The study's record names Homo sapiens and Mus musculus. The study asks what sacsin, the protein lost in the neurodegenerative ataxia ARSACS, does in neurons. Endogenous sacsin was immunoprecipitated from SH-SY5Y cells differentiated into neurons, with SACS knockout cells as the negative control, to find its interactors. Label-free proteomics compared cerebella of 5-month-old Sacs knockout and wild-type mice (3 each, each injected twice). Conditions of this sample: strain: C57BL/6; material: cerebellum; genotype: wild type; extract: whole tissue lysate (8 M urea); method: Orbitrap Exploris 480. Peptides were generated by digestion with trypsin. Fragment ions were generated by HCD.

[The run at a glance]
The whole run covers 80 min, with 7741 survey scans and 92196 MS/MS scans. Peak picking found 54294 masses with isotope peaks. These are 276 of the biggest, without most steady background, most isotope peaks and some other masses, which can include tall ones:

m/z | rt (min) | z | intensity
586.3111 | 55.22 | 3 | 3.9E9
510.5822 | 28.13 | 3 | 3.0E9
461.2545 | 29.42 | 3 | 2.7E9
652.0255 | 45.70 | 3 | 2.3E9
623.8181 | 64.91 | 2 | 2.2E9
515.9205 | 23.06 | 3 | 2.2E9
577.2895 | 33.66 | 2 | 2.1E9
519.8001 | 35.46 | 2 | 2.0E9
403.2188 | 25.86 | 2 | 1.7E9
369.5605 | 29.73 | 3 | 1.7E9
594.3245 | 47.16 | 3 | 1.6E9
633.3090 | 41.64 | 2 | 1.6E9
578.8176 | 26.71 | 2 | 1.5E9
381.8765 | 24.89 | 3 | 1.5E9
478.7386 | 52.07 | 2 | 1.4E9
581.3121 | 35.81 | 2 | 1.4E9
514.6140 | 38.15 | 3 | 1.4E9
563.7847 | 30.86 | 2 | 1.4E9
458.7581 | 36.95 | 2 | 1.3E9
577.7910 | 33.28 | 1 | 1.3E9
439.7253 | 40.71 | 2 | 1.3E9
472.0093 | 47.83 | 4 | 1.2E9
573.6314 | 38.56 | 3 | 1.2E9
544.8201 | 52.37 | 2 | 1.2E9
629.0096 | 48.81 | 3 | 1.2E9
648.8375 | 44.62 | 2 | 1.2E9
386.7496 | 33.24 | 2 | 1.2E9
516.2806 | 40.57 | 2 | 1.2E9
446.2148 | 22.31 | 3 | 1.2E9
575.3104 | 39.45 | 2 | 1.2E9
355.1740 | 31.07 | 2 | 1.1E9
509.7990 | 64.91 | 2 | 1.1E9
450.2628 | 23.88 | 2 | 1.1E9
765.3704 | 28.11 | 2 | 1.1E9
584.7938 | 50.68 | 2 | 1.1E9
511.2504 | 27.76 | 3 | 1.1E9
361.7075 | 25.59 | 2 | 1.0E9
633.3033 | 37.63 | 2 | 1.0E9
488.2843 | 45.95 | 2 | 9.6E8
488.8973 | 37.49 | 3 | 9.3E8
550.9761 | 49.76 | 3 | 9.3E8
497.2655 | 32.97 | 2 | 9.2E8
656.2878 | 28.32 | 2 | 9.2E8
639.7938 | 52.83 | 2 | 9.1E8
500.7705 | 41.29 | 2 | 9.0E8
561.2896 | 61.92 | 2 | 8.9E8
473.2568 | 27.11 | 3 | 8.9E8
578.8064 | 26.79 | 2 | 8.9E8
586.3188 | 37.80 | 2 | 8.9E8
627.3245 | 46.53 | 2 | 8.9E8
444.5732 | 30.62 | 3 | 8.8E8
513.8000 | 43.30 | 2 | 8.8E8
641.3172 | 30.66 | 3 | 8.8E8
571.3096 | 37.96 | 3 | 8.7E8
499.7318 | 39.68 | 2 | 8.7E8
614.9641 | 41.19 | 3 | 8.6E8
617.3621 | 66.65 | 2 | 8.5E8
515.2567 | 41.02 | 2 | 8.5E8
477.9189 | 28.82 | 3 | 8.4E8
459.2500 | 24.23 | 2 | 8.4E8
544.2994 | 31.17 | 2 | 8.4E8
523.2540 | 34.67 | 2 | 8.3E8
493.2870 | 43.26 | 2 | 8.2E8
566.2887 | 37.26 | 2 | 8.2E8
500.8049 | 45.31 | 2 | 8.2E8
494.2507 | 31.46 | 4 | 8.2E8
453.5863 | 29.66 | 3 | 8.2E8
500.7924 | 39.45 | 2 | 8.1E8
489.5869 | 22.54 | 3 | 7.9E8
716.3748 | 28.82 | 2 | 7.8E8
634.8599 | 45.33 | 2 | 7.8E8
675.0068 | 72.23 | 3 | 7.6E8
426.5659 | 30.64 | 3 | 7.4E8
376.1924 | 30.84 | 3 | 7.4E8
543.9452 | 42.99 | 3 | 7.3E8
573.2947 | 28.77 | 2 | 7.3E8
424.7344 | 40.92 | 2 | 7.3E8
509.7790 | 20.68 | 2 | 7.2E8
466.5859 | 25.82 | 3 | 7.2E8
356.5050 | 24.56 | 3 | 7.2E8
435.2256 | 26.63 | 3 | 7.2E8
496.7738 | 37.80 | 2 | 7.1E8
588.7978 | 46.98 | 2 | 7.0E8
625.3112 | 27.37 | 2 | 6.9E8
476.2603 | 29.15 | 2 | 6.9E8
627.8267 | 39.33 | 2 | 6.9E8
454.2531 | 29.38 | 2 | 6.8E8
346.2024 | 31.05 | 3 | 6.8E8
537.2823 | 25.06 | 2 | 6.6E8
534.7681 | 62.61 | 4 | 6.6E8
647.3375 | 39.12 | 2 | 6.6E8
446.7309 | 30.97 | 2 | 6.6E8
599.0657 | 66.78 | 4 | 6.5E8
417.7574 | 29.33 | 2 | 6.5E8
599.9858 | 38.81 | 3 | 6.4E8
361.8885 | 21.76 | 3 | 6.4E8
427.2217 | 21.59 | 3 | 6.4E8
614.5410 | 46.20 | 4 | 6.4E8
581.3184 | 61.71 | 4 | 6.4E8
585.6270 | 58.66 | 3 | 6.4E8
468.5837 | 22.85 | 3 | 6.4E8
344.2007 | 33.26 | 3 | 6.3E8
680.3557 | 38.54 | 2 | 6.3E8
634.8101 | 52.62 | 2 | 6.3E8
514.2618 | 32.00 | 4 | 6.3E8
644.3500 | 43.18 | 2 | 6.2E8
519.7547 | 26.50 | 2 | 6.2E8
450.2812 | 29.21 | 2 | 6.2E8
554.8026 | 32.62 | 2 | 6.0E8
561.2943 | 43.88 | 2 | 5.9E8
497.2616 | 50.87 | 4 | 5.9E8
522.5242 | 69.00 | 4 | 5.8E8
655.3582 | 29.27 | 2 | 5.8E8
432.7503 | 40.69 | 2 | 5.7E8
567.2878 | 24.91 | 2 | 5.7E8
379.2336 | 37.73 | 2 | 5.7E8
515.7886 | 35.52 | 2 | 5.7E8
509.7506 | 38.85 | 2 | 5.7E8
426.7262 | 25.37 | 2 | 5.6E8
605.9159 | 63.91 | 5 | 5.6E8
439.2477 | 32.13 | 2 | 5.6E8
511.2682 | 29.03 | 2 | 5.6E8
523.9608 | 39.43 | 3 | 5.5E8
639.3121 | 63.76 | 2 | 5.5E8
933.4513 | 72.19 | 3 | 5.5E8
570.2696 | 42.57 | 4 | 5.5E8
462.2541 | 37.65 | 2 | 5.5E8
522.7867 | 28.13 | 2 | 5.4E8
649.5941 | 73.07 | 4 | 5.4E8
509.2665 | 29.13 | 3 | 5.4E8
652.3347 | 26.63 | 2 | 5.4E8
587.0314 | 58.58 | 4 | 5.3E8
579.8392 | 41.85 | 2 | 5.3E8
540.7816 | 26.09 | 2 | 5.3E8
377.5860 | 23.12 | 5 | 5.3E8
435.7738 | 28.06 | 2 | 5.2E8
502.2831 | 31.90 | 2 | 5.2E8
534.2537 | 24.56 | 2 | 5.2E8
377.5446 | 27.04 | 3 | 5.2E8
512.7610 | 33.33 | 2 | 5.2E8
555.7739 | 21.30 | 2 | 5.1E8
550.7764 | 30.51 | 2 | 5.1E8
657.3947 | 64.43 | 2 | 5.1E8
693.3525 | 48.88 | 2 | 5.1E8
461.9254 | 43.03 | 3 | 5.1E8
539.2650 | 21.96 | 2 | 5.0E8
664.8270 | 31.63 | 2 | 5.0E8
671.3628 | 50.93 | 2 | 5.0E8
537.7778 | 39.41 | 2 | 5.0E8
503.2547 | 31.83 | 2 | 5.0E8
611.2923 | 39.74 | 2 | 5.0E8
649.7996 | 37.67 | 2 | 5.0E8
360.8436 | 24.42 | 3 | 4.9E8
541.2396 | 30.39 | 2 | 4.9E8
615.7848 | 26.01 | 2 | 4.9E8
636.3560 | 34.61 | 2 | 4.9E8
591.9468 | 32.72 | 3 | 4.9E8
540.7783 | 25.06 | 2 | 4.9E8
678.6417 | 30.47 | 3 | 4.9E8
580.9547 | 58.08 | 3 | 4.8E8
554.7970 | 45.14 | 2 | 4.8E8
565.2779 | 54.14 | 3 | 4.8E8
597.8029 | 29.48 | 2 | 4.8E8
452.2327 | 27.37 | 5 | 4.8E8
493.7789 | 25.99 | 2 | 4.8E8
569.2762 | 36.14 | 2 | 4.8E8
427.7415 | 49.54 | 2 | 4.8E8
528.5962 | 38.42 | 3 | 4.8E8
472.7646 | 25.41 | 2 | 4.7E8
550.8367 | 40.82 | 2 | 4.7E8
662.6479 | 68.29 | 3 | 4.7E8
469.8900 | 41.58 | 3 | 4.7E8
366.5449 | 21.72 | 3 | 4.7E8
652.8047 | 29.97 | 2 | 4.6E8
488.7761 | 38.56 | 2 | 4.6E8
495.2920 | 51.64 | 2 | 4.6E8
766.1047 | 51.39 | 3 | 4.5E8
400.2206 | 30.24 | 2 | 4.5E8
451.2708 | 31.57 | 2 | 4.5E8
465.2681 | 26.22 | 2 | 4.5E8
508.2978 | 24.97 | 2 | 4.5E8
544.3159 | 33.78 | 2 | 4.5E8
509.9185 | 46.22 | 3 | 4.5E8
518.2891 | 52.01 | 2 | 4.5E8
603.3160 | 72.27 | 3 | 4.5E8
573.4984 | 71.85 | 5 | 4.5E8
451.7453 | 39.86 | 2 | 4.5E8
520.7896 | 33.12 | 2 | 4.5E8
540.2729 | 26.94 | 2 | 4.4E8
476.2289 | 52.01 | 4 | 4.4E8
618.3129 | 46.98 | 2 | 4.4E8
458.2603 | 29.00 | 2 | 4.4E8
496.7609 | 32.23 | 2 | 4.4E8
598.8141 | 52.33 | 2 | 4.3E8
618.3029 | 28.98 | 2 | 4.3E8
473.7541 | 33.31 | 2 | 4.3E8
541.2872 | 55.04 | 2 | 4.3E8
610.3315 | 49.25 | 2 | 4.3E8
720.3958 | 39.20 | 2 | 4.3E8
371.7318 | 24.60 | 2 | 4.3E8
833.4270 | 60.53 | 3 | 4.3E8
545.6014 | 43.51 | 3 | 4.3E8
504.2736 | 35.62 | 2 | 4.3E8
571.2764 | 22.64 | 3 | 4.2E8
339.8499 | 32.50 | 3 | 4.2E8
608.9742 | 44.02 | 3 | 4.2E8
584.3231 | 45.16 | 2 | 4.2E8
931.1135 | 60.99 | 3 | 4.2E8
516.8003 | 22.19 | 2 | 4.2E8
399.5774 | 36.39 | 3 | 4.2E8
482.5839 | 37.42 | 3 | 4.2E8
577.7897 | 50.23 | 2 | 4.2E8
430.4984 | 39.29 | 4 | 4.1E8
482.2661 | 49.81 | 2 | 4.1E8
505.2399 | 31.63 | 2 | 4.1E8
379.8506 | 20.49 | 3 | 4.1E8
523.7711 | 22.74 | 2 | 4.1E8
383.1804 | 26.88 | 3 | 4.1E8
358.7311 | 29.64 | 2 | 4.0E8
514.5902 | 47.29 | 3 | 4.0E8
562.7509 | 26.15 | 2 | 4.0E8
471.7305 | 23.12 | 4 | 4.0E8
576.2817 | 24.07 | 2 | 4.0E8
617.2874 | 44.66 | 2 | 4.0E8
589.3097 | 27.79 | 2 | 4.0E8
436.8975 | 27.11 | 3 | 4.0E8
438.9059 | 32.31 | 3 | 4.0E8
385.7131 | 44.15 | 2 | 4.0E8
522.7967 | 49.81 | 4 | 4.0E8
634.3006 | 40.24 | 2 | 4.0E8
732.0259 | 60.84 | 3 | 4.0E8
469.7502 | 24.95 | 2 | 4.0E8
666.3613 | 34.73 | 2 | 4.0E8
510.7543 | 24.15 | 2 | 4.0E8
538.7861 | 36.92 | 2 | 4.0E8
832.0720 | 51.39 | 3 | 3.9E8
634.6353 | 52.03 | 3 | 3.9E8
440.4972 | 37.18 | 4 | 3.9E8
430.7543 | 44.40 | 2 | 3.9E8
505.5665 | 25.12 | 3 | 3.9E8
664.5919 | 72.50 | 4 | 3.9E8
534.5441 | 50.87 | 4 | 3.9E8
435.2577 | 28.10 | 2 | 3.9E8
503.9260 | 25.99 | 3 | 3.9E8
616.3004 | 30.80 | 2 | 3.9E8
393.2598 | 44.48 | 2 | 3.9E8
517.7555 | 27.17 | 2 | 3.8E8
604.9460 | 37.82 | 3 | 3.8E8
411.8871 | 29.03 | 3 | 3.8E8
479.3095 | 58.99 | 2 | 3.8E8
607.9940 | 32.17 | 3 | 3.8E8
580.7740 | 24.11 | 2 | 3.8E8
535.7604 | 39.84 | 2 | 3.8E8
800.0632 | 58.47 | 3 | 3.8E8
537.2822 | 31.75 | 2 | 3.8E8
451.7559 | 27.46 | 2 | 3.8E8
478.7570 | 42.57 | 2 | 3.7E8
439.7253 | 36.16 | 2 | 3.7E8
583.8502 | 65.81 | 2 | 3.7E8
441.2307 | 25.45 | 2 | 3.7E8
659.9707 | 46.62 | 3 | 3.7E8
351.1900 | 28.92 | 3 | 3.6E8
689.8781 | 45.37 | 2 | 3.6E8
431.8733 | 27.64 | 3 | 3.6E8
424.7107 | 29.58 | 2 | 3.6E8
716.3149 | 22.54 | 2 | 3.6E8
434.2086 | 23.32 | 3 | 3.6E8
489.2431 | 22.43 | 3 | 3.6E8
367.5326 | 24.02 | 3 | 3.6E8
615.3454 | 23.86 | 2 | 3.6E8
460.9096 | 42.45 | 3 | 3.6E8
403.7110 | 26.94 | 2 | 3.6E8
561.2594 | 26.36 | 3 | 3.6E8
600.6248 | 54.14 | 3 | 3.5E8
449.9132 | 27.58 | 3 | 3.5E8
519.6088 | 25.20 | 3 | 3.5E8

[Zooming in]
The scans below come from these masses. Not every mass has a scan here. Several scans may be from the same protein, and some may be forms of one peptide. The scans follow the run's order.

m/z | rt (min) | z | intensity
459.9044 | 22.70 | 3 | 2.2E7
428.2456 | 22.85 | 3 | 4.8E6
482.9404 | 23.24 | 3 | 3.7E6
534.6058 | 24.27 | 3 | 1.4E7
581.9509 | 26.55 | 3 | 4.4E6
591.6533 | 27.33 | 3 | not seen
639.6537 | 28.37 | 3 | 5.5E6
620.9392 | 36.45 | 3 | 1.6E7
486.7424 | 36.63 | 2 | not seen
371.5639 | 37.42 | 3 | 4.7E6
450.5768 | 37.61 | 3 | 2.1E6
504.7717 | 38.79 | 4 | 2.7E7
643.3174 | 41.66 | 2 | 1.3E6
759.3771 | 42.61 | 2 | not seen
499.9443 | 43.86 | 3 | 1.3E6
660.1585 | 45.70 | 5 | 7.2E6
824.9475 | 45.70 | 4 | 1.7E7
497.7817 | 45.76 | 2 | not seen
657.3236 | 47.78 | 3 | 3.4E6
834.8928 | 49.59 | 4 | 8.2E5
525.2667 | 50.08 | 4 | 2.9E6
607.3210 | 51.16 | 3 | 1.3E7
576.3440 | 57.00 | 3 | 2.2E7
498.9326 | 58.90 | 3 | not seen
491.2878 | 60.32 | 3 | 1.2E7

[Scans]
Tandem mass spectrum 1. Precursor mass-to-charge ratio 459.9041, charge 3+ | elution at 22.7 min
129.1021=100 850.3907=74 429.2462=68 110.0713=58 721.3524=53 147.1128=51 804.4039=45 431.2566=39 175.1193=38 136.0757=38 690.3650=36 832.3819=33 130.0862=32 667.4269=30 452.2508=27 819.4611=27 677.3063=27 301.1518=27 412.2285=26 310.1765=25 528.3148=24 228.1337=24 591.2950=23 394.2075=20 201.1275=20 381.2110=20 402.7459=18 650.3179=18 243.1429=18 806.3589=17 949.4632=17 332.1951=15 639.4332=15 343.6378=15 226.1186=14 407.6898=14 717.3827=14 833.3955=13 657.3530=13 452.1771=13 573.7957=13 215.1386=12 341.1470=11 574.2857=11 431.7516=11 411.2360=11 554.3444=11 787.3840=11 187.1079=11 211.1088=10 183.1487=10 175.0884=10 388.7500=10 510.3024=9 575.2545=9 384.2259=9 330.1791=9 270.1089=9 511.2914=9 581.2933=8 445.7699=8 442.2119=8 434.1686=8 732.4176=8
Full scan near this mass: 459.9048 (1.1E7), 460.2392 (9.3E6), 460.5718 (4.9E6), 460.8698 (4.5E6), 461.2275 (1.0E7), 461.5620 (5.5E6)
Assignments:
  147.1128 y1
  310.1765 y2
  381.2110 y3
  452.2508 y4
  581.2933 y5
  650.3179 y6
  721.3524 y7
  850.3907 y8
  949.4632 y9
  243.1429 b2
  330.1791 b3
  429.2462 b4
  528.3148 b5
  657.3530 b6
  129.1021 y1-H2O
  130.0862 y1-NH3
  832.3819 y8-H2O
  226.1186 b2-NH3
  411.2360 b4-H2O
  510.3024 b5-H2O
  511.2914 b5-NH3
  270.1089 int EAS[Dehydrated]
  301.1518 int NSV
  341.1470 int AS[Dehydrated]EA
  136.0757 imm Y
Likeliest peptide: KNSVVEAS[Dehydrated]EAAYK (prob. 85%)
From: 14-3-3 protein eta (Ywhah, P68510)

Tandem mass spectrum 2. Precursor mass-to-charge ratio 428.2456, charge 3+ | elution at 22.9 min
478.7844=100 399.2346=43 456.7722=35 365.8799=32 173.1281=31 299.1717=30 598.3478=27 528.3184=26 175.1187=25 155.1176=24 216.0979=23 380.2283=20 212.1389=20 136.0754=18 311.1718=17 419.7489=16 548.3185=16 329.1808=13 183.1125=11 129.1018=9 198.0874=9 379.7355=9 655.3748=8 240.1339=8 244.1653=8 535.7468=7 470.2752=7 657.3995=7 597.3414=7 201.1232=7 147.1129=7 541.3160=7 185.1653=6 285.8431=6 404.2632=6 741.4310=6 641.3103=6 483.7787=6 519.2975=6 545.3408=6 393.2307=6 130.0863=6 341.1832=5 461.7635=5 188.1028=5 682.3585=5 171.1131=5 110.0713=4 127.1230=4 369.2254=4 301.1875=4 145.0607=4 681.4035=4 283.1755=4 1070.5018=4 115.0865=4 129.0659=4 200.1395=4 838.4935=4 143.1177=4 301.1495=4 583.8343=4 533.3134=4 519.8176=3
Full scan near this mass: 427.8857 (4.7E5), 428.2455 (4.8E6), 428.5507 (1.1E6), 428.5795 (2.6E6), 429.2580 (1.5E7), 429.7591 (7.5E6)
Assignments:
  175.1187 y1
  545.3408 y5
  379.7355 y7²⁺
  478.7844 y9²⁺
  528.3184 y10²⁺
  380.2283 y11³⁺
  598.3478 y12²⁺
  399.2346 y12³⁺
  145.0607 b2
  741.4310 y7-NH3
  838.4935 y8-NH3
  419.7489 y8-NH3²⁺
  470.2752 y9-NH3²⁺
  240.1339 int GT[Dehydrated]V
  341.1832 int GT[Dehydrated]VT
Likeliest peptide: SGT[Dehydrated]VTPGRSGLIR (prob. 90%)
From: Neuronal growth regulator 1 (Negr1, Q80Z24)

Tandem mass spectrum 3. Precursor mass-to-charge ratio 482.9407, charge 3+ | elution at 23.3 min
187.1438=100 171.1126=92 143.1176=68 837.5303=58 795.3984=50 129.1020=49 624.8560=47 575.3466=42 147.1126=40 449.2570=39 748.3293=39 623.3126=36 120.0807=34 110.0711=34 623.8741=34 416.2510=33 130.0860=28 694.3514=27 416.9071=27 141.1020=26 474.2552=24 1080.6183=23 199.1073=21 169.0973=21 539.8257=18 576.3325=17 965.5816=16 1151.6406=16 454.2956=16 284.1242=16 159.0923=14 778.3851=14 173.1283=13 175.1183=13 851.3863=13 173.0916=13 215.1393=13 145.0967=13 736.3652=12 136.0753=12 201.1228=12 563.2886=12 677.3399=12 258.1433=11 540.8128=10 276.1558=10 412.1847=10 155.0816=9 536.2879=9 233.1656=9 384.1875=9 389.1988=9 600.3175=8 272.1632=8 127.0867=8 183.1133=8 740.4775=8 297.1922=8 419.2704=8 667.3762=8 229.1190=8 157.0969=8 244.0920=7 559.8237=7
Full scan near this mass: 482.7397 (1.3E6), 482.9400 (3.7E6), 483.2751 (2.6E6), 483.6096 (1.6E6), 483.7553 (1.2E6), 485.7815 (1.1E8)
Assignments:
  147.1126 y1
  740.4775 y6
  837.5303 y7
  419.2704 y7²⁺
  965.5816 y9
  1080.6183 y10
  540.8128 y10²⁺
  1151.6406 y11
  576.3325 y11²⁺
  624.8560 y12²⁺
  416.9071 y12³⁺
  449.2570 y13³⁺
  199.1073 b2
  129.1020 y1-H2O
  130.0860 y1-NH3
  258.1433 y2-NH3
  171.1126 a2
  244.0920 int AN[Deamidated]G
  284.1242 int PAN[Deamidated]
  412.1847 int PAN[Deamidated]GA
Likeliest peptide: TPPAN[Deamidated]GAPPRVLQK (prob. 99%)
From: Proline-rich transmembrane protein 2 (Prrt2, E9PUL5)

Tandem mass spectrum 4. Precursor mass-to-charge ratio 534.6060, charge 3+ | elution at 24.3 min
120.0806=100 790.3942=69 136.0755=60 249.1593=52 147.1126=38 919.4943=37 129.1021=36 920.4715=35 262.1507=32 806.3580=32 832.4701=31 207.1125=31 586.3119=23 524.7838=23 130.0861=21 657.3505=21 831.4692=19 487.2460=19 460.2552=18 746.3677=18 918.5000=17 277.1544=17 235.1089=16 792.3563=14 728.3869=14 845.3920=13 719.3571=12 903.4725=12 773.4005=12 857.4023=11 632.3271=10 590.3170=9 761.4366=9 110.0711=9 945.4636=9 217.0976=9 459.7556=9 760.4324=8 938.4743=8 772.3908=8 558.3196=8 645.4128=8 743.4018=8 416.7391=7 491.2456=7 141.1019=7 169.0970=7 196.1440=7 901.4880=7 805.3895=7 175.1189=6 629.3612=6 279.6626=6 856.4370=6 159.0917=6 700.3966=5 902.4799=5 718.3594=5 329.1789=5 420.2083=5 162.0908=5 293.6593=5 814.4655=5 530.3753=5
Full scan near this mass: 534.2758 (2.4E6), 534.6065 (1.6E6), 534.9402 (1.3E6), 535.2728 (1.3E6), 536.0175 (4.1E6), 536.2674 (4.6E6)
Assignments:
  147.1126 y1
  632.3271 y6
  746.3677 y7
  945.4636 y9
  487.2460 b4
  586.3119 b5
  293.6593 b5²⁺
  657.3505 b6
  329.1789 b6²⁺
  728.3869 b7
  129.1021 y1-H2O
  130.0861 y1-NH3
  857.4023 y8-NH3
  420.2083 b8-NH3²⁺
  558.3196 a5
  700.3966 a7
Likeliest peptide: RLGC[Carbamidomethyl]VAAQNGEDAIK (prob. 99%)
From: Protein kinase C epsilon type (Prkce, P16054)
Further peaks fit a co-eluting peptide: YLAEVASGEK [z=2] - b2 277.1544, y5 491.2456, y6 590.3170, y7 719.3571, y8 790.3942, y9 903.4725

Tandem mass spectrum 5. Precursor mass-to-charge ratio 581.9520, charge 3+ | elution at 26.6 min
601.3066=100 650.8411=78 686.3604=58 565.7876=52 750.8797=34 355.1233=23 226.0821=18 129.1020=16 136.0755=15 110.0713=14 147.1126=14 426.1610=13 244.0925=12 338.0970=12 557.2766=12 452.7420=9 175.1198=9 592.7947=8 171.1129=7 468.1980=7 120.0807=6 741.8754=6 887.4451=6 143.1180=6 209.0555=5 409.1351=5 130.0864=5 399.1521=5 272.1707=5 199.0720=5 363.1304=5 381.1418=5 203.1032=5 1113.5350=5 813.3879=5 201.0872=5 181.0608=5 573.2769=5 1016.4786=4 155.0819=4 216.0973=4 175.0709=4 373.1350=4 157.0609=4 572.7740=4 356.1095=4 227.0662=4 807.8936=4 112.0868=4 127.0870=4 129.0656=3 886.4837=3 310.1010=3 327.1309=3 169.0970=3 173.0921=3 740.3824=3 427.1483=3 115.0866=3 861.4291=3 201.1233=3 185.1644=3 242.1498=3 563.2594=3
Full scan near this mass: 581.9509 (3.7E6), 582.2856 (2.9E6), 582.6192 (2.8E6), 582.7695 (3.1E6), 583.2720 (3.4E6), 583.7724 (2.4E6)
Assignments:
  175.1198 y1
  272.1707 y2
  452.7420 y7²⁺
  565.7876 y9²⁺
  601.3066 y10²⁺
  650.8411 y11²⁺
  686.3604 y12²⁺
  750.8797 y13²⁺
  244.0925 b2
  373.1350 b3
  740.3824 y6-NH3
  887.4451 y7-NH3
  1113.5350 y9-NH3
  557.2766 y9-NH3²⁺
  592.7947 y10-NH3²⁺
  741.8754 y13-H2O²⁺
  226.0821 b2-H2O
  227.0662 b2-NH3
  355.1233 b3-H2O
  356.1095 b3-NH3
  426.1610 b4-H2O
  427.1483 b4-NH3
  216.0973 a2
  143.1180 int AV-CO
  169.0970 int AP
  171.1129 int AV
  173.0921 int EA-CO
  201.0872 int EA
  242.1498 int AVA
  112.0868 imm R-NH3
  120.0807 imm F
Likeliest peptide: ENEAVAPEFTNRNPR (prob. 99%)
From: Large ribosomal subunit protein uL18m (Mrpl18, Q9CQL5)

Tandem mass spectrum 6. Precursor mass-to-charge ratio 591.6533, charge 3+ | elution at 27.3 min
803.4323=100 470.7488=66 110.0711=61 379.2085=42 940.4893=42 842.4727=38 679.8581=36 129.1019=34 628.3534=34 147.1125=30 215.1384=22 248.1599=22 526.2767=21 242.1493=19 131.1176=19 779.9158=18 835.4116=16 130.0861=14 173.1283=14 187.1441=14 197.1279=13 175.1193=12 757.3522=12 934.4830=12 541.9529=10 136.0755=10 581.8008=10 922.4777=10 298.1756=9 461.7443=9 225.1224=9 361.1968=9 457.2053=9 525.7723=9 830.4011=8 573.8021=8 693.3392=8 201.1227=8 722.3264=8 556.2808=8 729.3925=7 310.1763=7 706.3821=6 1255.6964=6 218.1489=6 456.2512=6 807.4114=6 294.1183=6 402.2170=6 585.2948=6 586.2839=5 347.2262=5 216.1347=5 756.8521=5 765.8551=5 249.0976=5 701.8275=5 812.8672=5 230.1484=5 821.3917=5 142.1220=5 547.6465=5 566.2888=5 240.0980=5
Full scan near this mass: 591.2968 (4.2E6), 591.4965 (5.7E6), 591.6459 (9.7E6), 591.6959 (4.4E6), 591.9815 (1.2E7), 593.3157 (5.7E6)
Assignments:
  147.1125 y1
  218.1489 y2
  842.4727 y8
  1255.6964 y12
  628.3534 y12²⁺
  679.8581 y13²⁺
  729.3925 y14²⁺
  779.9158 y15²⁺
  215.1384 b2
  129.1019 y1-H2O
  130.0861 y1-NH3
  201.1227 y2-NH3
  197.1279 b2-H2O
  298.1756 b3-H2O
  187.1441 a2
  242.1493 int GLA
Likeliest peptide: LTTVCPTSKPQTQGLAK (prob. 90%)
From: Proto-oncogene tyrosine-protein kinase Src (Src, P05480)

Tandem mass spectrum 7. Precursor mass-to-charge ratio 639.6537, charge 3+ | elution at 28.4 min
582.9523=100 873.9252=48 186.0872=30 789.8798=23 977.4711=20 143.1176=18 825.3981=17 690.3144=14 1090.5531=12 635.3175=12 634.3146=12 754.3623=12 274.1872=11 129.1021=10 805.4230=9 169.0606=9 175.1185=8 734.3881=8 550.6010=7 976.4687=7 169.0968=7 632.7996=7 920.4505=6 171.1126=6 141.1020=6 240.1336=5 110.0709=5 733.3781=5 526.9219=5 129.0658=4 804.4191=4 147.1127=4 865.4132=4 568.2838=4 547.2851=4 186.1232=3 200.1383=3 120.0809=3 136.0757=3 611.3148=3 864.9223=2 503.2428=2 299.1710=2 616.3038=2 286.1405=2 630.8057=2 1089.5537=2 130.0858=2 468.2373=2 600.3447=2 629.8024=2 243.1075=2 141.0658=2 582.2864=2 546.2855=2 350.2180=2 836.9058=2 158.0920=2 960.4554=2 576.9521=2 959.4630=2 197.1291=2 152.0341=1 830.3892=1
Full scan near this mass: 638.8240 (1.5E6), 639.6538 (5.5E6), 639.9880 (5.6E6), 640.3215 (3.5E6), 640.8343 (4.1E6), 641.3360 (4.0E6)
Assignments:
  175.1185 y1
  468.2373 y8²⁺
  568.2838 y10²⁺
  632.7996 y11²⁺
  690.3144 y12²⁺
  754.3623 y13²⁺
  789.8798 y14²⁺
  825.3981 y15²⁺
  550.6010 y15³⁺
  873.9252 y16²⁺
  582.9523 y16³⁺
  171.1126 b2
  158.0920 y1-NH3
  864.9223 y16-H2O²⁺
  865.4132 y16-NH3²⁺
  143.1176 a2
  240.1336 int PAA
Likeliest peptide: AVPAAKDEAESMSGLRER (prob. 99%)
From: Myosin phosphatase Rho-interacting protein (Mprip, Q5SWZ5)

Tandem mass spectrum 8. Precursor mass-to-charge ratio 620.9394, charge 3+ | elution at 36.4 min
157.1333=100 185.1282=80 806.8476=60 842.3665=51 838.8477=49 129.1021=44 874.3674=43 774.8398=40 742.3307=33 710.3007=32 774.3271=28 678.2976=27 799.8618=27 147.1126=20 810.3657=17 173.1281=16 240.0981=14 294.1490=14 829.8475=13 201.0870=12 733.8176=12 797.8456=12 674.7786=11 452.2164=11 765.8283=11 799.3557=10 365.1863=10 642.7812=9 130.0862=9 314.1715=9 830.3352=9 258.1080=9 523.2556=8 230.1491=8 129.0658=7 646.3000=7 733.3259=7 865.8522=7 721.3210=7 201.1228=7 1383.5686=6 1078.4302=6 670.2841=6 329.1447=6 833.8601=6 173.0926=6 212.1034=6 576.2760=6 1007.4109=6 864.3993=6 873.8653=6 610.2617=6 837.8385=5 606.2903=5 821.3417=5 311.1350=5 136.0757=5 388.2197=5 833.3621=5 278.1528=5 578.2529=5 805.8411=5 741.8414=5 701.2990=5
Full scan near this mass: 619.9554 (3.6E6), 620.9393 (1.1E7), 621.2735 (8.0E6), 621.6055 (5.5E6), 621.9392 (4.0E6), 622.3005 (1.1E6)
Assignments:
  147.1126 y1
  294.1490 y2
  365.1863 y3
  452.2164 y4
  523.2556 y5
  670.2841 y6
  610.2617 y10²⁺
  674.7786 y11²⁺
  710.3007 y12²⁺
  774.3271 y13²⁺
  838.8477 y14²⁺
  874.3674 y15²⁺
  185.1282 b2
  314.1715 b3
  129.1021 y1-H2O
  130.0862 y1-NH3
  230.1491 y2-CH4SO
  388.2197 y4-CH4SO
  606.2903 y6-CH4SO
  721.3210 y7-CH4SO
  642.7812 y11-CH4SO²⁺
  678.2976 y12-CH4SO²⁺
  701.2990 y12-H2O²⁺
  742.3307 y13-CH4SO²⁺
  806.8476 y14-CH4SO²⁺
  829.8475 y14-H2O²⁺
  830.3352 y14-NH3²⁺
  842.3665 y15-CH4SO²⁺
  865.8522 y15-NH3²⁺
  157.1333 a2
  173.0926 int AE-CO
  201.0870 int AE
  240.0981 int EQ-H2O
  258.1080 int EQ
  311.1350 int AEQ-H2O
  329.1447 int AEQ
  136.0757 imm Y
Likeliest peptide: LAEQAERYDDM[Oxidation]ASAM[Oxidation]K (prob. 99%)
From: 14-3-3 protein eta (Ywhah, P68510)

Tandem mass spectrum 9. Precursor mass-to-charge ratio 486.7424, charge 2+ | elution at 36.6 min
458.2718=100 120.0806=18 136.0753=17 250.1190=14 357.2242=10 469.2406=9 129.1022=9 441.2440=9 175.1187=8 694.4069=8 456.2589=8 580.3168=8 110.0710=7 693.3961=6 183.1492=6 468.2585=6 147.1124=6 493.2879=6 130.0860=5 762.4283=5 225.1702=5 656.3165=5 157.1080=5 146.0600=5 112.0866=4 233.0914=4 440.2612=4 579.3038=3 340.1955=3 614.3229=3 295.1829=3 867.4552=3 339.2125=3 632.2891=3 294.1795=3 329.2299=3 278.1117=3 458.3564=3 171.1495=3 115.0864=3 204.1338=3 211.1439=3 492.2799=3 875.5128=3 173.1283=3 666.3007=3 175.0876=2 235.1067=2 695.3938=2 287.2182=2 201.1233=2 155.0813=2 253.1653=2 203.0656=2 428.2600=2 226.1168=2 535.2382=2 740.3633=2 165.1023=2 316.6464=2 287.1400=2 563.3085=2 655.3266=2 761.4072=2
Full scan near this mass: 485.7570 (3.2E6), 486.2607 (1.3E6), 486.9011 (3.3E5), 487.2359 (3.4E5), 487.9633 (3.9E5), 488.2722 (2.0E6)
Assignments: -
Likeliest peptide: not identified

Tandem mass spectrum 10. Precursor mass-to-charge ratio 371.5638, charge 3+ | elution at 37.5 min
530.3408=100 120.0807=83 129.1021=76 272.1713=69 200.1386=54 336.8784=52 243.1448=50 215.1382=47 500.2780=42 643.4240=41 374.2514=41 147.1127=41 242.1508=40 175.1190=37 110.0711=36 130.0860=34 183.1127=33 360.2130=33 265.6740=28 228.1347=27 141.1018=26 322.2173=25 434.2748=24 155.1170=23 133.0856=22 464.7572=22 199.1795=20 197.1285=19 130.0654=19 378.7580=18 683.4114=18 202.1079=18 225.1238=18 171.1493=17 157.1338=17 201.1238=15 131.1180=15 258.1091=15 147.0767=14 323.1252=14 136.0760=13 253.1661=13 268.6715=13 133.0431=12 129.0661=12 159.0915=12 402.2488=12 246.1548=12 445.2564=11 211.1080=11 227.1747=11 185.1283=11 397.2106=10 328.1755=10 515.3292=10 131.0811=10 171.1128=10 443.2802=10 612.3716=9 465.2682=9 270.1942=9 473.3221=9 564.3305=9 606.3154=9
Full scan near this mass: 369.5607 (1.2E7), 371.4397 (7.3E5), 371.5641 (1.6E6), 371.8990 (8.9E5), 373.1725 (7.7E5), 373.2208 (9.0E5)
Assignments:
  147.1127 y1
  374.2514 y3
  473.3221 y4
  530.3408 y5
  265.6740 y5²⁺
  643.4240 y6
  322.2173 y6²⁺
  378.7580 y7²⁺
  443.2802 y8²⁺
  228.1347 b2
  129.1021 y1-H2O
  130.0860 y1-NH3
  434.2748 y8-H2O²⁺
  211.1080 b2-NH3
  200.1386 a2
Likeliest peptide: NLELLGVARK (prob. 99%)
From: Large ribosomal subunit protein uL18m (Mrpl18, Q9CQL5)

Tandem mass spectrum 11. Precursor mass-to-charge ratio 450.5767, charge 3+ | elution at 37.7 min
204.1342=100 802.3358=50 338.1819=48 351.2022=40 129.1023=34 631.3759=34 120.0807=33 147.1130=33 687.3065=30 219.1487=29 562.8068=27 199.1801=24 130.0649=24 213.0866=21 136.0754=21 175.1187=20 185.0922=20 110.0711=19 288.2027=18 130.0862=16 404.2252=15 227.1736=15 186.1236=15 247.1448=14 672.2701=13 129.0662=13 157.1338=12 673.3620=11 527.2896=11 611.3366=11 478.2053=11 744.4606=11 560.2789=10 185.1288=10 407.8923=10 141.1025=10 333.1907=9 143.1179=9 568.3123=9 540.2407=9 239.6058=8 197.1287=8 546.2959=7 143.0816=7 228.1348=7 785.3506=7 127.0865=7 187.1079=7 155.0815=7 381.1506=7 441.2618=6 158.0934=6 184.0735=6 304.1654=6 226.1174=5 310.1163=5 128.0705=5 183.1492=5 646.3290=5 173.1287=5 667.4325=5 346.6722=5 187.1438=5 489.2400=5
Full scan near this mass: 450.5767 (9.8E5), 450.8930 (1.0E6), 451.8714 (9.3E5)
Assignments:
  175.1187 y1
  288.2027 y2
  631.3759 y5
  744.4606 y6
  441.2618 y7²⁺
  527.2896 y9²⁺
  562.8068 y10²⁺
  611.3366 y11²⁺
  407.8923 y11³⁺
  129.0662 b2
  226.1174 b3
  158.0934 y1-NH3
  110.0711 imm H
Likeliest peptide: AGPAGDHITLELR (prob. 99%)
From: Contactin-associated protein-like 4 (Cntnap4, Q99P47)

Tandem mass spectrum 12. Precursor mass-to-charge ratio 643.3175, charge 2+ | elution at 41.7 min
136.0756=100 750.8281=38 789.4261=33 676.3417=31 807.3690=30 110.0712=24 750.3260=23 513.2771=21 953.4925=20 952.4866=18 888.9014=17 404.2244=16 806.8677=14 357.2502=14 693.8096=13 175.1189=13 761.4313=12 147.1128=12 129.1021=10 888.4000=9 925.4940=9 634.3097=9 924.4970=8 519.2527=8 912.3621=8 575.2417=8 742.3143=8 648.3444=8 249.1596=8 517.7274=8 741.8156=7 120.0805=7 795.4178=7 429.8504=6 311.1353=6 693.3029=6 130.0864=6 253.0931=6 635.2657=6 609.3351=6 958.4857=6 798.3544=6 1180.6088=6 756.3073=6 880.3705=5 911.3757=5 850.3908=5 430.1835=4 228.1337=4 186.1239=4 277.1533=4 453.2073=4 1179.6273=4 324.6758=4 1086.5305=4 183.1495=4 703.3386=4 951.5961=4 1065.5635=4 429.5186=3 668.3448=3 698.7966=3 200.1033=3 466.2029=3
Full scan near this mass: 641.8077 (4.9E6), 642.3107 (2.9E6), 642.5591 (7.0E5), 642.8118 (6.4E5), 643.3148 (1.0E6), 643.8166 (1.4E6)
Assignments:
  147.1128 y1
  357.2502 y3
  609.3351 y5
  795.4178 y6
  958.4857 y7
  1086.5305 y8
  200.1033 b2
  129.1021 y1-H2O
  130.0864 y1-NH3
  311.1353 b3-NH3
  911.3757 b7-H2O
  912.3621 b7-NH3
  634.3097 p-H2O²⁺
  110.0712 imm H
  136.0756 imm Y
Likeliest peptide: QAQYWHDPIK (prob. 90%)
From: Palmitoyl-protein thioesterase 1 (Ppt1, O88531)

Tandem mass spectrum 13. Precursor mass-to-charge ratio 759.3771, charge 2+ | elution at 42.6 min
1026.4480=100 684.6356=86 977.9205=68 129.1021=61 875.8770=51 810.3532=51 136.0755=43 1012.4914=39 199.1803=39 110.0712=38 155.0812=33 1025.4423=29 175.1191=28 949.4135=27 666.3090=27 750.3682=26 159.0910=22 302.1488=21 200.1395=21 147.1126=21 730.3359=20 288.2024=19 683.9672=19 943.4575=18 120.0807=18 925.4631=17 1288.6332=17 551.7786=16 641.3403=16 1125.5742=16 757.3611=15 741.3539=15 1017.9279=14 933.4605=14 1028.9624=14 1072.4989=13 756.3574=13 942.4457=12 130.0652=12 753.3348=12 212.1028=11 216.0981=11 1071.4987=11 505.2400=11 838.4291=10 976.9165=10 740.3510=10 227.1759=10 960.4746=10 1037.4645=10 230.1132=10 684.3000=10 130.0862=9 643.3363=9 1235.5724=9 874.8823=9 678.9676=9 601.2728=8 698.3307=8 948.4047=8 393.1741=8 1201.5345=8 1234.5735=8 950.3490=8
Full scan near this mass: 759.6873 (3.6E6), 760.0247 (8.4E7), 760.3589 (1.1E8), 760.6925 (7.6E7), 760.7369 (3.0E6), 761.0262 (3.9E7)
Assignments:
  147.1126 y1
  838.4291 y8
  925.4631 y9
  1012.4914 y10
  1125.5742 y11
  1288.6332 y12
  230.1132 b2
  393.1741 b3
  1201.5345 b11
  129.1021 y1-H2O
  130.0862 y1-NH3
  212.1028 b2-H2O
  750.3682 p-H2O²⁺
  120.0807 imm F
  136.0755 imm Y
Likeliest peptide: QTYLSSGTEFSAVK (prob. 99%)
From: Contactin-associated protein-like 4 (Cntnap4, Q99P47)

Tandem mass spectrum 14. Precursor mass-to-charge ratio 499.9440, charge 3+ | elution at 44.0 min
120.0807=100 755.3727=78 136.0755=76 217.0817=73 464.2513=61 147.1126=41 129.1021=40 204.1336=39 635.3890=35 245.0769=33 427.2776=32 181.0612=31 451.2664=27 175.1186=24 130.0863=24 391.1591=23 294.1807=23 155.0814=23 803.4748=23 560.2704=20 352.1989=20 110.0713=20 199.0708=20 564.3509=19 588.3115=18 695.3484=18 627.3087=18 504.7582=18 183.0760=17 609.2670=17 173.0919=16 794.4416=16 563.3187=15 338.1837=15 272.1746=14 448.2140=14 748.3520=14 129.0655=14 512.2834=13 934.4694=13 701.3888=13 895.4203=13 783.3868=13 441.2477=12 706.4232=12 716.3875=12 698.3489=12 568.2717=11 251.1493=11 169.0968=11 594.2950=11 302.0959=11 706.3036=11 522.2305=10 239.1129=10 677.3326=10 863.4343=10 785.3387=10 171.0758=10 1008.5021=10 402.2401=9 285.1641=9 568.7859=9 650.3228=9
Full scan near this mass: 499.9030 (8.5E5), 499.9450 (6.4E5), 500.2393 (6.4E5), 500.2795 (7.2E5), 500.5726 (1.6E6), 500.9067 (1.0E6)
Assignments:
  175.1186 y1
  338.1837 y2
  451.2664 y3
  564.3509 y4
  635.3890 y5
  706.4232 y6
  803.4748 y7
  402.2401 y7²⁺
  129.0655 b2
  594.2950 b6
  695.3484 b7
  863.4343 b9
  934.4694 b10
  677.3326 b7-H2O
  352.1989 int HLT
  110.0713 imm H
  136.0755 imm Y
Likeliest peptide: AGSQHLTPAALLYR (prob. 99%)
From: Mitogen-activated protein kinase kinase kinase 12 (Map3k12, Q60700)

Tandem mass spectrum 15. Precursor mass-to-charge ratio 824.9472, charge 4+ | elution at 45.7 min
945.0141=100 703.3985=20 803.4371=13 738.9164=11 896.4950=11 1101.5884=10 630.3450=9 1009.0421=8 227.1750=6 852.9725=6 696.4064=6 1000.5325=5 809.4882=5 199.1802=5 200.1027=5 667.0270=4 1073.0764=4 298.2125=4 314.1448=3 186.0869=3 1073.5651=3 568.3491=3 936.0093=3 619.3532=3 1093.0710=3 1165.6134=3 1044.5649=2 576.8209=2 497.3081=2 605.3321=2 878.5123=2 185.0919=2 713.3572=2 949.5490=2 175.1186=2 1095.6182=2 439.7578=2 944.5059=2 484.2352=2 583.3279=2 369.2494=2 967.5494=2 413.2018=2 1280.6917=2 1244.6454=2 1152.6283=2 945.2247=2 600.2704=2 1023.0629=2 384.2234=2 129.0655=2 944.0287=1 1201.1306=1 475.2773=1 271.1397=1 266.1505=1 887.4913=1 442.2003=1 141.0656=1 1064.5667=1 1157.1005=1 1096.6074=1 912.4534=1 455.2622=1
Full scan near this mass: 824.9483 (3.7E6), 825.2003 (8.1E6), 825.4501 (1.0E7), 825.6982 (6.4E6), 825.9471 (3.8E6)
Assignments:
  175.1186 y1
  887.4913 y8
  619.3532 y11²⁺
  703.3985 y13²⁺
  738.9164 y14²⁺
  803.4371 y15²⁺
  852.9725 y16²⁺
  896.4950 y17²⁺
  945.0141 y18²⁺
  630.3450 y18³⁺
  1009.0421 y19²⁺
  1044.5649 y20²⁺
  1073.0764 y21²⁺
  1101.5884 y22²⁺
  1165.6134 y23²⁺
  1201.1306 y24²⁺
  1244.6454 y25²⁺
  1000.5325 y30³⁺
  227.1750 b2
  298.2125 b3
  369.2494 b4
  497.3081 b5
  568.3491 b6
  696.4064 b7
  809.4882 b8
  967.5494 b10
  1095.6182 b11
  1152.6283 b12
  1280.6917 b14
  936.0093 y18-H2O²⁺
  1064.5667 y21-NH3²⁺
  1093.0710 y22-NH3²⁺
  1157.1005 y23-NH3²⁺
  878.5123 b9-H2O
  949.5490 b10-H2O
  199.1802 a2
  129.0655 int GA
  185.0919 int PS
  186.0869 int QG
  200.1027 int AQ
  266.1505 int PAP
  271.1397 int AAQ
  314.1448 int AQGG
  384.2234 int LAAQ
  413.2018 int PSVE
Likeliest peptide: ILAAQAQLSAQGGAQPSVEAPAPPRPTATQLTR (prob. 99%)
From: Mitochondrial glutamate carrier 1 (Slc25a22, Q9D6M3)

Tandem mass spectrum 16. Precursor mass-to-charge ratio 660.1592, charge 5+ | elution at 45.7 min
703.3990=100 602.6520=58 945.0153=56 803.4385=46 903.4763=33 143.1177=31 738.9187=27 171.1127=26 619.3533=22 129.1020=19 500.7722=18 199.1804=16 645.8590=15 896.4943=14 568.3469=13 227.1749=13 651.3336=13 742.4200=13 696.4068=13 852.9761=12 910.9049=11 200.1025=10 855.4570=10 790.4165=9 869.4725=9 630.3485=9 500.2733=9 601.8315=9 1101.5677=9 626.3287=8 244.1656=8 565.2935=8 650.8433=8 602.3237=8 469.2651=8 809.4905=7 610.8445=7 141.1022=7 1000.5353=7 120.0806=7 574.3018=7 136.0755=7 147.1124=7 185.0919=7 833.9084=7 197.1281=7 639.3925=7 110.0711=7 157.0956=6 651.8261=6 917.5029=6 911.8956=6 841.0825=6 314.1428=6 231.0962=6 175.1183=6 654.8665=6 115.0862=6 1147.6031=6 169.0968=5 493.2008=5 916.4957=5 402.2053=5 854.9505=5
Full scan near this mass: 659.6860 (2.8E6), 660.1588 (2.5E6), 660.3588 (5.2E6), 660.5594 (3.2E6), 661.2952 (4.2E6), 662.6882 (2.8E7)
Same neutral mass as scan 15, in a different charge state and at about the same time. The peaks in common include that scan's y14²⁺, y15²⁺, y16²⁺, y17²⁺, y18²⁺, y18³⁺, y22²⁺ and y30³⁺.
Assignments:
  175.1183 y1
  619.3533 y11²⁺
  654.8665 y12²⁺
  703.3990 y13²⁺
  469.2651 y13³⁺
  738.9187 y14²⁺
  803.4385 y15²⁺
  852.9761 y16²⁺
  896.4943 y17²⁺
  945.0153 y18²⁺
  630.3485 y18³⁺
  1101.5677 y22²⁺
  1000.5353 y30³⁺
  227.1749 b2
  568.3469 b6
  696.4068 b7
  809.4905 b8
  500.2733 y4-NH3
  869.4725 y8-H2O
  610.8445 y11-NH3²⁺
  645.8590 y12-H2O²⁺
  199.1804 a2
  141.1022 int AP-CO
  157.0956 int PS-CO
  169.0968 int AP
  185.0919 int PS
  200.1025 int AQ
Likeliest peptide: ILAAQAQLSAQGGAQPSVEAPAPPRPTATQLTR (prob. 90%)
From: Mitochondrial glutamate carrier 1 (Slc25a22, Q9D6M3)

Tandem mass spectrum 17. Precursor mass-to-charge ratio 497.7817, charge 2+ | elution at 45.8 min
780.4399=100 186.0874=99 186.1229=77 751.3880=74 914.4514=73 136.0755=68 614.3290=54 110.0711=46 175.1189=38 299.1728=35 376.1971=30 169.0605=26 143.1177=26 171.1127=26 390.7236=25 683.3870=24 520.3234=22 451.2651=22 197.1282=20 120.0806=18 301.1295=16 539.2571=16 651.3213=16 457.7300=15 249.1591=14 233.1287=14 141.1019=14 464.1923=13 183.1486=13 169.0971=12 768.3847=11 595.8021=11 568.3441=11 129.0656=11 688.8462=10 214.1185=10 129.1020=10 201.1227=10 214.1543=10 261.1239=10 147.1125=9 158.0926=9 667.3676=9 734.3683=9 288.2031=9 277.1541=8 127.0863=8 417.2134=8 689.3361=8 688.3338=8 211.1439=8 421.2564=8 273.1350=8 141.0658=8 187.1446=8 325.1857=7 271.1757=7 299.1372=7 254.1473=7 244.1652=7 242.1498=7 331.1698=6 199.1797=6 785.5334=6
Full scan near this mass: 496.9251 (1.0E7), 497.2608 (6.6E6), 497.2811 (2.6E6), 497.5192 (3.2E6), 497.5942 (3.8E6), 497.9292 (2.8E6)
Assignments: -
Likeliest peptide: unidentified
A peptide near this m/z would explain some peaks: IGQLYYHYYLR [z=3] - b2 171.1127, y1 175.1189, y2 288.2031, b3 299.1728, y3 451.2651, y4 614.3290, y5 751.3880, y6 914.4514

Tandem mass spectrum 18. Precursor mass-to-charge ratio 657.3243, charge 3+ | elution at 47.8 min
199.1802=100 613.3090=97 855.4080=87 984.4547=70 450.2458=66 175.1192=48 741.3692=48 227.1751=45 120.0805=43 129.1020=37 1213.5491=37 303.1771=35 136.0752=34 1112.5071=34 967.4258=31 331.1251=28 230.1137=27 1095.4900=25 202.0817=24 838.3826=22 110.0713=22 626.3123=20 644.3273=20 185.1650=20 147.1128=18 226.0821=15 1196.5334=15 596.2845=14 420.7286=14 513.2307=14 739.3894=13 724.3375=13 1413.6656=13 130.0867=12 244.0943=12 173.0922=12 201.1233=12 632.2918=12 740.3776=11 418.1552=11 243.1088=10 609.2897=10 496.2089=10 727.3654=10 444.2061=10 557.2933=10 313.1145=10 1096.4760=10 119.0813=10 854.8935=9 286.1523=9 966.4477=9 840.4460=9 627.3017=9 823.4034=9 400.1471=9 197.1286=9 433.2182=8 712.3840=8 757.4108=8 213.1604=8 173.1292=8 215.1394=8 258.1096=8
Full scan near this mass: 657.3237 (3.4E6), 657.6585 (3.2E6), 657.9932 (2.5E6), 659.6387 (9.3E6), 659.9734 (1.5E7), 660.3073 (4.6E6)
Assignments:
  175.1192 y1
  303.1771 y2
  450.2458 y3
  613.3090 y4
  741.3692 y5
  855.4080 y6
  984.4547 y7
  1112.5071 y8
  1213.5491 y9
  1413.6656 y11
  227.1751 b2
  557.2933 b5
  644.3273 b6
  757.4108 b7
  286.1523 y2-NH3
  433.2182 y3-NH3
  596.2845 y4-NH3
  724.3375 y5-NH3
  838.3826 y6-NH3
  966.4477 y7-H2O
  967.4258 y7-NH3
  1095.4900 y8-NH3
  1196.5334 y9-NH3
  626.3123 b6-H2O
  627.3017 b6-NH3
  739.3894 b7-H2O
  740.3776 b7-NH3
  840.4460 b8-H2O
  199.1802 a2
  173.1292 int LS-CO
  197.1286 int LT-H2O
  201.1233 int LS
  202.0817 int SN
  215.1394 int LT
  226.0821 int NE-H2O
  230.1137 int TQ
  243.1088 int NQ
  244.0943 int NE
  258.1096 int QE
  313.1145 int SNE-H2O
  331.1251 int SNE
  418.1552 int SNES
  444.2061 int LSNE
  120.0805 imm F
  136.0752 imm Y
Likeliest peptide: ILSNESLTQENQYFQR (prob. 99%)
From: Protein-arginine deiminase type-2 (Padi2, Q08642)

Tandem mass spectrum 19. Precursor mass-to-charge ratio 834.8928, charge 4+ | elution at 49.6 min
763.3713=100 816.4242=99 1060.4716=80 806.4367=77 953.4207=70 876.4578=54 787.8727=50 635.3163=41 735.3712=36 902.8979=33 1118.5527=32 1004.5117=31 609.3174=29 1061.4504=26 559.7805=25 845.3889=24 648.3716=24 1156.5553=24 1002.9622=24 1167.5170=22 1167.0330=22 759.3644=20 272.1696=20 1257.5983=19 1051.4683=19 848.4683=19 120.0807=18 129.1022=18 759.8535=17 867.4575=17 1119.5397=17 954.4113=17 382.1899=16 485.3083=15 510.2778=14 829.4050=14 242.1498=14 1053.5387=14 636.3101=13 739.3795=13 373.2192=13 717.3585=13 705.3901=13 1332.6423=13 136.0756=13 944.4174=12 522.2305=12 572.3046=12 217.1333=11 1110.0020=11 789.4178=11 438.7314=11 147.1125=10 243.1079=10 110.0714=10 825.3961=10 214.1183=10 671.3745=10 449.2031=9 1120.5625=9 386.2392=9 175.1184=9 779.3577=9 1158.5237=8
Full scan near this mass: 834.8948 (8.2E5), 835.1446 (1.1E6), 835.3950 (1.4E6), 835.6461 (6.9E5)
Assignments:
  175.1184 y1
  272.1696 y2
  373.2192 y3
  510.2778 y4
  739.3795 y6
  1053.5387 y9
  1156.5553 y10
  1257.5983 y11
  759.3644 y13²⁺
  787.8727 y14²⁺
  845.3889 y15²⁺
  902.8979 y16²⁺
  953.4207 y17²⁺
  1002.9622 y18²⁺
  1060.4716 y19²⁺
  1110.0020 y20²⁺
  1167.0330 y21²⁺
  522.2305 b4
  635.3163 b5
  763.3713 b6
  382.1899 b6²⁺
  876.4578 b7
  438.7314 b7²⁺
  1004.5117 b8
  1118.5527 b9
  559.7805 b9²⁺
  609.3174 b10²⁺
  1332.6423 b11
  779.3577 y14-NH3²⁺
  944.4174 y17-H2O²⁺
  1051.4683 y19-H2O²⁺
  1158.5237 y21-NH3²⁺
  214.1183 int NV
  242.1498 int LQ
  243.1079 int QN
  110.0714 imm H
  136.0756 imm Y
Likeliest peptide: RDYSLQIQNVDVTDDGPYTCSVQTQHTPR (prob. 99%)
From: Neuronal growth regulator 1 (Negr1, Q80Z24)

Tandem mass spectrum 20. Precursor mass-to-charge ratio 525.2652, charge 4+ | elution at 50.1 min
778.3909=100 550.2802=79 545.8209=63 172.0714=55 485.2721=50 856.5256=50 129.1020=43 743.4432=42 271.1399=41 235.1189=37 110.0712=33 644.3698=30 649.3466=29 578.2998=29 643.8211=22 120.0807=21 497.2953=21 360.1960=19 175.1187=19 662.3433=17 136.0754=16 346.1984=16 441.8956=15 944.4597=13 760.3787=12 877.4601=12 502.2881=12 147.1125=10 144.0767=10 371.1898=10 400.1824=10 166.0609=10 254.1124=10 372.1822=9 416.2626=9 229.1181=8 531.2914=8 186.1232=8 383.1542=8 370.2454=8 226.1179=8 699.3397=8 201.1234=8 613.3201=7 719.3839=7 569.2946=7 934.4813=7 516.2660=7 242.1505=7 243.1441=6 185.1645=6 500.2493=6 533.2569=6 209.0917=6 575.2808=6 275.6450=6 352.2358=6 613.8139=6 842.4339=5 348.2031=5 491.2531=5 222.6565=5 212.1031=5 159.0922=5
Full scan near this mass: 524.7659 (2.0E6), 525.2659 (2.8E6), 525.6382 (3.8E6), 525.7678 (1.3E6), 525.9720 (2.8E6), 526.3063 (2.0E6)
Assignments:
  147.1125 y1
  500.2493 y8²⁺
  578.2998 y10²⁺
  643.8211 y11²⁺
  242.1505 b2
  371.1898 b3
  613.3201 b5
  129.1020 y1-H2O
  491.2531 y8-H2O²⁺
  569.2946 y10-H2O²⁺
  699.3397 y12-NH3²⁺
  110.0712 imm H
Likeliest peptide: IQELEAQMGVMREELGHK (prob. 90%)
From: Myosin phosphatase Rho-interacting protein (Mprip, Q5SWZ5)
Further peaks fit a co-eluting peptide: NGVEVPFMR [z=2] - b2 172.0714, y1 175.1187, b3 271.1399, b4 400.1824, y4 550.2802, y5 649.3466, y6 778.3909, y7 877.4601, y8 934.4813

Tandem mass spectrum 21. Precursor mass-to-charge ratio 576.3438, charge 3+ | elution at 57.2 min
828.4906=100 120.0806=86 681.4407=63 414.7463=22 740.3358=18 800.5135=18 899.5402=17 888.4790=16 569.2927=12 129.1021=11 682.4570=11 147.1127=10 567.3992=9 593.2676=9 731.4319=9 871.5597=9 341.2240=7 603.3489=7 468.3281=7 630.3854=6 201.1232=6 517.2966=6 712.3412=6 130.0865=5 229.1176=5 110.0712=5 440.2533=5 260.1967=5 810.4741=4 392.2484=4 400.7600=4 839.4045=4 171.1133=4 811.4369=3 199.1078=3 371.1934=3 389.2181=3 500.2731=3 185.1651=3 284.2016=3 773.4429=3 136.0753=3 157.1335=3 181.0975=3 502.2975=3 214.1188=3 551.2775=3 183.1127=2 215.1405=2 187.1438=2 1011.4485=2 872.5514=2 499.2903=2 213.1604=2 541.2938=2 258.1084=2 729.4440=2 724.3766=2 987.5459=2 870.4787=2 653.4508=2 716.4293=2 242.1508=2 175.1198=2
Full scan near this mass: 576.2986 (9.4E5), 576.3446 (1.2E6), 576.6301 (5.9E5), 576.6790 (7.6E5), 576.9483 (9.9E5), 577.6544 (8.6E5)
Assignments:
  147.1127 y1
  260.1967 y2
  517.2966 y4
  630.3854 y5
  731.4319 y6
  828.4906 y7
  414.7463 y7²⁺
  468.3281 b4
  567.3992 b5
  284.2016 b5²⁺
  681.4407 b6
  341.2240 b6²⁺
  899.5402 b8
  129.1021 y1-H2O
  130.0865 y1-NH3
  499.2903 y4-H2O
  500.2731 y4-NH3
  810.4741 y7-H2O
  120.0806 b2-NH3²⁺
  171.1133 int PT-CO
  181.0975 int PT-H2O
  185.1651 int VI-CO
  187.1438 int TI-CO
  199.1078 int PT
  213.1604 int VI
  214.1188 int VN
  215.1405 int TI
  242.1508 int IQ
  258.1084 int QE
  371.1934 int IQE
  440.2533 int PTIQ
  569.2927 int PTIQE
Likeliest peptide: VRVIVNFAPTIQEIK (prob. 99%)
From: Neuronal growth regulator 1 (Negr1, Q80Z24)
Further peaks fit a co-eluting peptide: DRSSFFVNGLTLGGQK [z=3] - y5 502.2975, b5 593.2676, y6 603.3489, y7 716.4293, b6 740.3358, b7 839.4045

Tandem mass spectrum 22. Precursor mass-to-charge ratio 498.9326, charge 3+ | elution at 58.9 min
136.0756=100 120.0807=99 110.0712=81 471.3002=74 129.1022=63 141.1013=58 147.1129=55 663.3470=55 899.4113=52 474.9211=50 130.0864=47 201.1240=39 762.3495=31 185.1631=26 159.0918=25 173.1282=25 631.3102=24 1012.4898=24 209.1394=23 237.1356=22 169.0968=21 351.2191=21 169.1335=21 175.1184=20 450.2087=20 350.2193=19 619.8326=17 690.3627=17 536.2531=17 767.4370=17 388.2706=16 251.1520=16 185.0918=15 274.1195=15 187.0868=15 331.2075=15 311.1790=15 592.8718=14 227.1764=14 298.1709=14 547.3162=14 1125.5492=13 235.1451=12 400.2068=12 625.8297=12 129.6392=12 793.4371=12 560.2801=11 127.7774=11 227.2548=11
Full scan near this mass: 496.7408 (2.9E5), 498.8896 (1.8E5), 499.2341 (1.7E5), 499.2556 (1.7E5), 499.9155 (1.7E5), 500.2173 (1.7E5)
Assignments:
  147.1129 y1
  631.3102 y5
  762.3495 y6
  899.4113 y7
  450.2087 y7²⁺
  1012.4898 y8
  619.8326 y10²⁺
  663.3470 y11²⁺
  474.9211 y12³⁺
  169.0968 b2
  129.1022 y1-H2O
  130.0864 y1-NH3
  141.1013 a2
  173.1282 int SL-CO
  185.0918 int PS
  201.1240 int SL
  227.1764 int LL
  251.1520 int LH
  110.0712 imm H
  120.0807 imm F
  136.0756 imm Y
Likeliest peptide: APSLLLHMSSFYK via the M+1 peak (prob. 99%)
From: Contactin-associated protein-like 4 (Cntnap4, Q99P47)

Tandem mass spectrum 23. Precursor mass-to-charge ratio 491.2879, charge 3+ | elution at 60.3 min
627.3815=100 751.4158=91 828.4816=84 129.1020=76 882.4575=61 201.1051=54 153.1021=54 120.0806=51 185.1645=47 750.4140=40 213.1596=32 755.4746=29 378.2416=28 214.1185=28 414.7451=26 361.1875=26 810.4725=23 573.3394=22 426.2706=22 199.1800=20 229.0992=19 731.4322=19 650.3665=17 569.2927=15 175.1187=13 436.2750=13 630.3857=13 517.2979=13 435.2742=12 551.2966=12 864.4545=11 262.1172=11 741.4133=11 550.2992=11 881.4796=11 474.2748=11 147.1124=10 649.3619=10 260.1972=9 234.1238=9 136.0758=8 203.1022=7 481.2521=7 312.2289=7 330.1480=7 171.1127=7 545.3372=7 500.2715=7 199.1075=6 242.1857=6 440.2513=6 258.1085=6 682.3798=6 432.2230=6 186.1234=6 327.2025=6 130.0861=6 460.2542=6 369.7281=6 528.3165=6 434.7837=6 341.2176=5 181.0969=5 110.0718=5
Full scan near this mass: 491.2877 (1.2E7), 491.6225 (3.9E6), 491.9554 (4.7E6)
Relative to scan 21, the neutral mass is about 255.17 Da lighter. The peaks in common include that scan's y1, y2, y4, y5, y6, y7 and y7²⁺. Shifted by that mass: that scan's b4 to 213.1596 (b2 here), b5 to 312.2289 (b3 here), b6 to 426.2706 (b4 here).
Assignments:
  147.1124 y1
  260.1972 y2
  517.2979 y4
  630.3857 y5
  731.4322 y6
  828.4816 y7
  414.7451 y7²⁺
  213.1596 b2
  312.2289 b3
  426.2706 b4
  573.3394 b5
  129.1020 y1-H2O
  130.0861 y1-NH3
  242.1857 y2-H2O
  500.2715 y4-NH3
  810.4725 y7-H2O
  185.1645 a2
  327.2025 int IVN
  361.1875 int VNF
  432.2230 int VNFA
  440.2513 int PTIQ
  569.2927 int PTIQE
  682.3798 int PTIQEI
  120.0806 imm F
Likeliest peptide: VIVNFAPTIQEIK (prob. 99%)
From: Neuronal growth regulator 1 (Negr1, Q80Z24)

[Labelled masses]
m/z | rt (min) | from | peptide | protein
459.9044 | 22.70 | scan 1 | KNSVVEAS[Dehydrated]EAAYK | Ywhah
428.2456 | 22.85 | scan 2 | SGT[Dehydrated]VTPGRSGLIR | Negr1
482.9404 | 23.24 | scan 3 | TPPAN[Deamidated]GAPPRVLQK | Prrt2
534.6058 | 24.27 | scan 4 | RLGC[Carbamidomethyl]VAAQNGEDAIK | Prkce
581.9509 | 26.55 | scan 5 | ENEAVAPEFTNRNPR | Mrpl18
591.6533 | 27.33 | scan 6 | LTTVCPTSKPQTQGLAK | Src
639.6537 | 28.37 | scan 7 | AVPAAKDEAESMSGLRER | Mprip
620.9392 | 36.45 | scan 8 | LAEQAERYDDM[Oxidation]ASAM[Oxidation]K | Ywhah
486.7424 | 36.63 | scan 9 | unknown | -
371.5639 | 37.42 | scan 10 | NLELLGVARK | Mrpl18
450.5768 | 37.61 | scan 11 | AGPAGDHITLELR | Cntnap4
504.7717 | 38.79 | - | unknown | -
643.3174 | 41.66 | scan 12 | QAQYWHDPIK | Ppt1
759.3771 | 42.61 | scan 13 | QTYLSSGTEFSAVK | Cntnap4
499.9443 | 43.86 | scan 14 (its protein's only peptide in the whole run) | AGSQHLTPAALLYR | Map3k12 (rests on one peptide)
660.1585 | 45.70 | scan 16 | ILAAQAQLSAQGGAQPSVEAPAPPRPTATQLTR | Slc25a22
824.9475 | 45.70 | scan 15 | ILAAQAQLSAQGGAQPSVEAPAPPRPTATQLTR | Slc25a22
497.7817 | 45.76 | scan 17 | unknown | -
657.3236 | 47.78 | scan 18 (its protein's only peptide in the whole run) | ILSNESLTQENQYFQR | Padi2 (rests on one peptide)
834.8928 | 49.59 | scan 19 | RDYSLQIQNVDVTDDGPYTCSVQTQHTPR | Negr1
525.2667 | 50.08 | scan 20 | IQELEAQMGVMREELGHK | Mprip
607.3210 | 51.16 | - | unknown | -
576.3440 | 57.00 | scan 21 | VRVIVNFAPTIQEIK | Negr1
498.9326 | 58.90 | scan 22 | APSLLLHMSSFYK via the M+1 peak | Cntnap4
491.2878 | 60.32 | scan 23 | VIVNFAPTIQEIK | Negr1

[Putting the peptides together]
- Scans 1 and 8: 2 peptides of 14-3-3 protein eta (Ywhah, P68510). These scans cover residues 13-28 and 143-155 of its 246 residues.
- Scans 2, 19, 21 and 23: 4 peptides of Neuronal growth regulator 1 (Negr1, Q80Z24). These scans cover residues 93-121 and 211-238 of its 348 residues.
- Scans 5 and 10: 2 peptides of Large ribosomal subunit protein uL18m (Mrpl18, Q9CQL5). These scans cover residues 40-64 of its 180 residues.
- Scans 7 and 20: 2 peptides of Myosin phosphatase Rho-interacting protein (Mprip, Q5SWZ5). These scans cover residues 1896-1931 of its 2269 residues.
- Scans 11, 13 and 22: 3 peptides of Contactin-associated protein-like 4 (Cntnap4, Q99P47). These scans cover residues 227-239, 1053-1065 and 1128-1141 of its 1310 residues.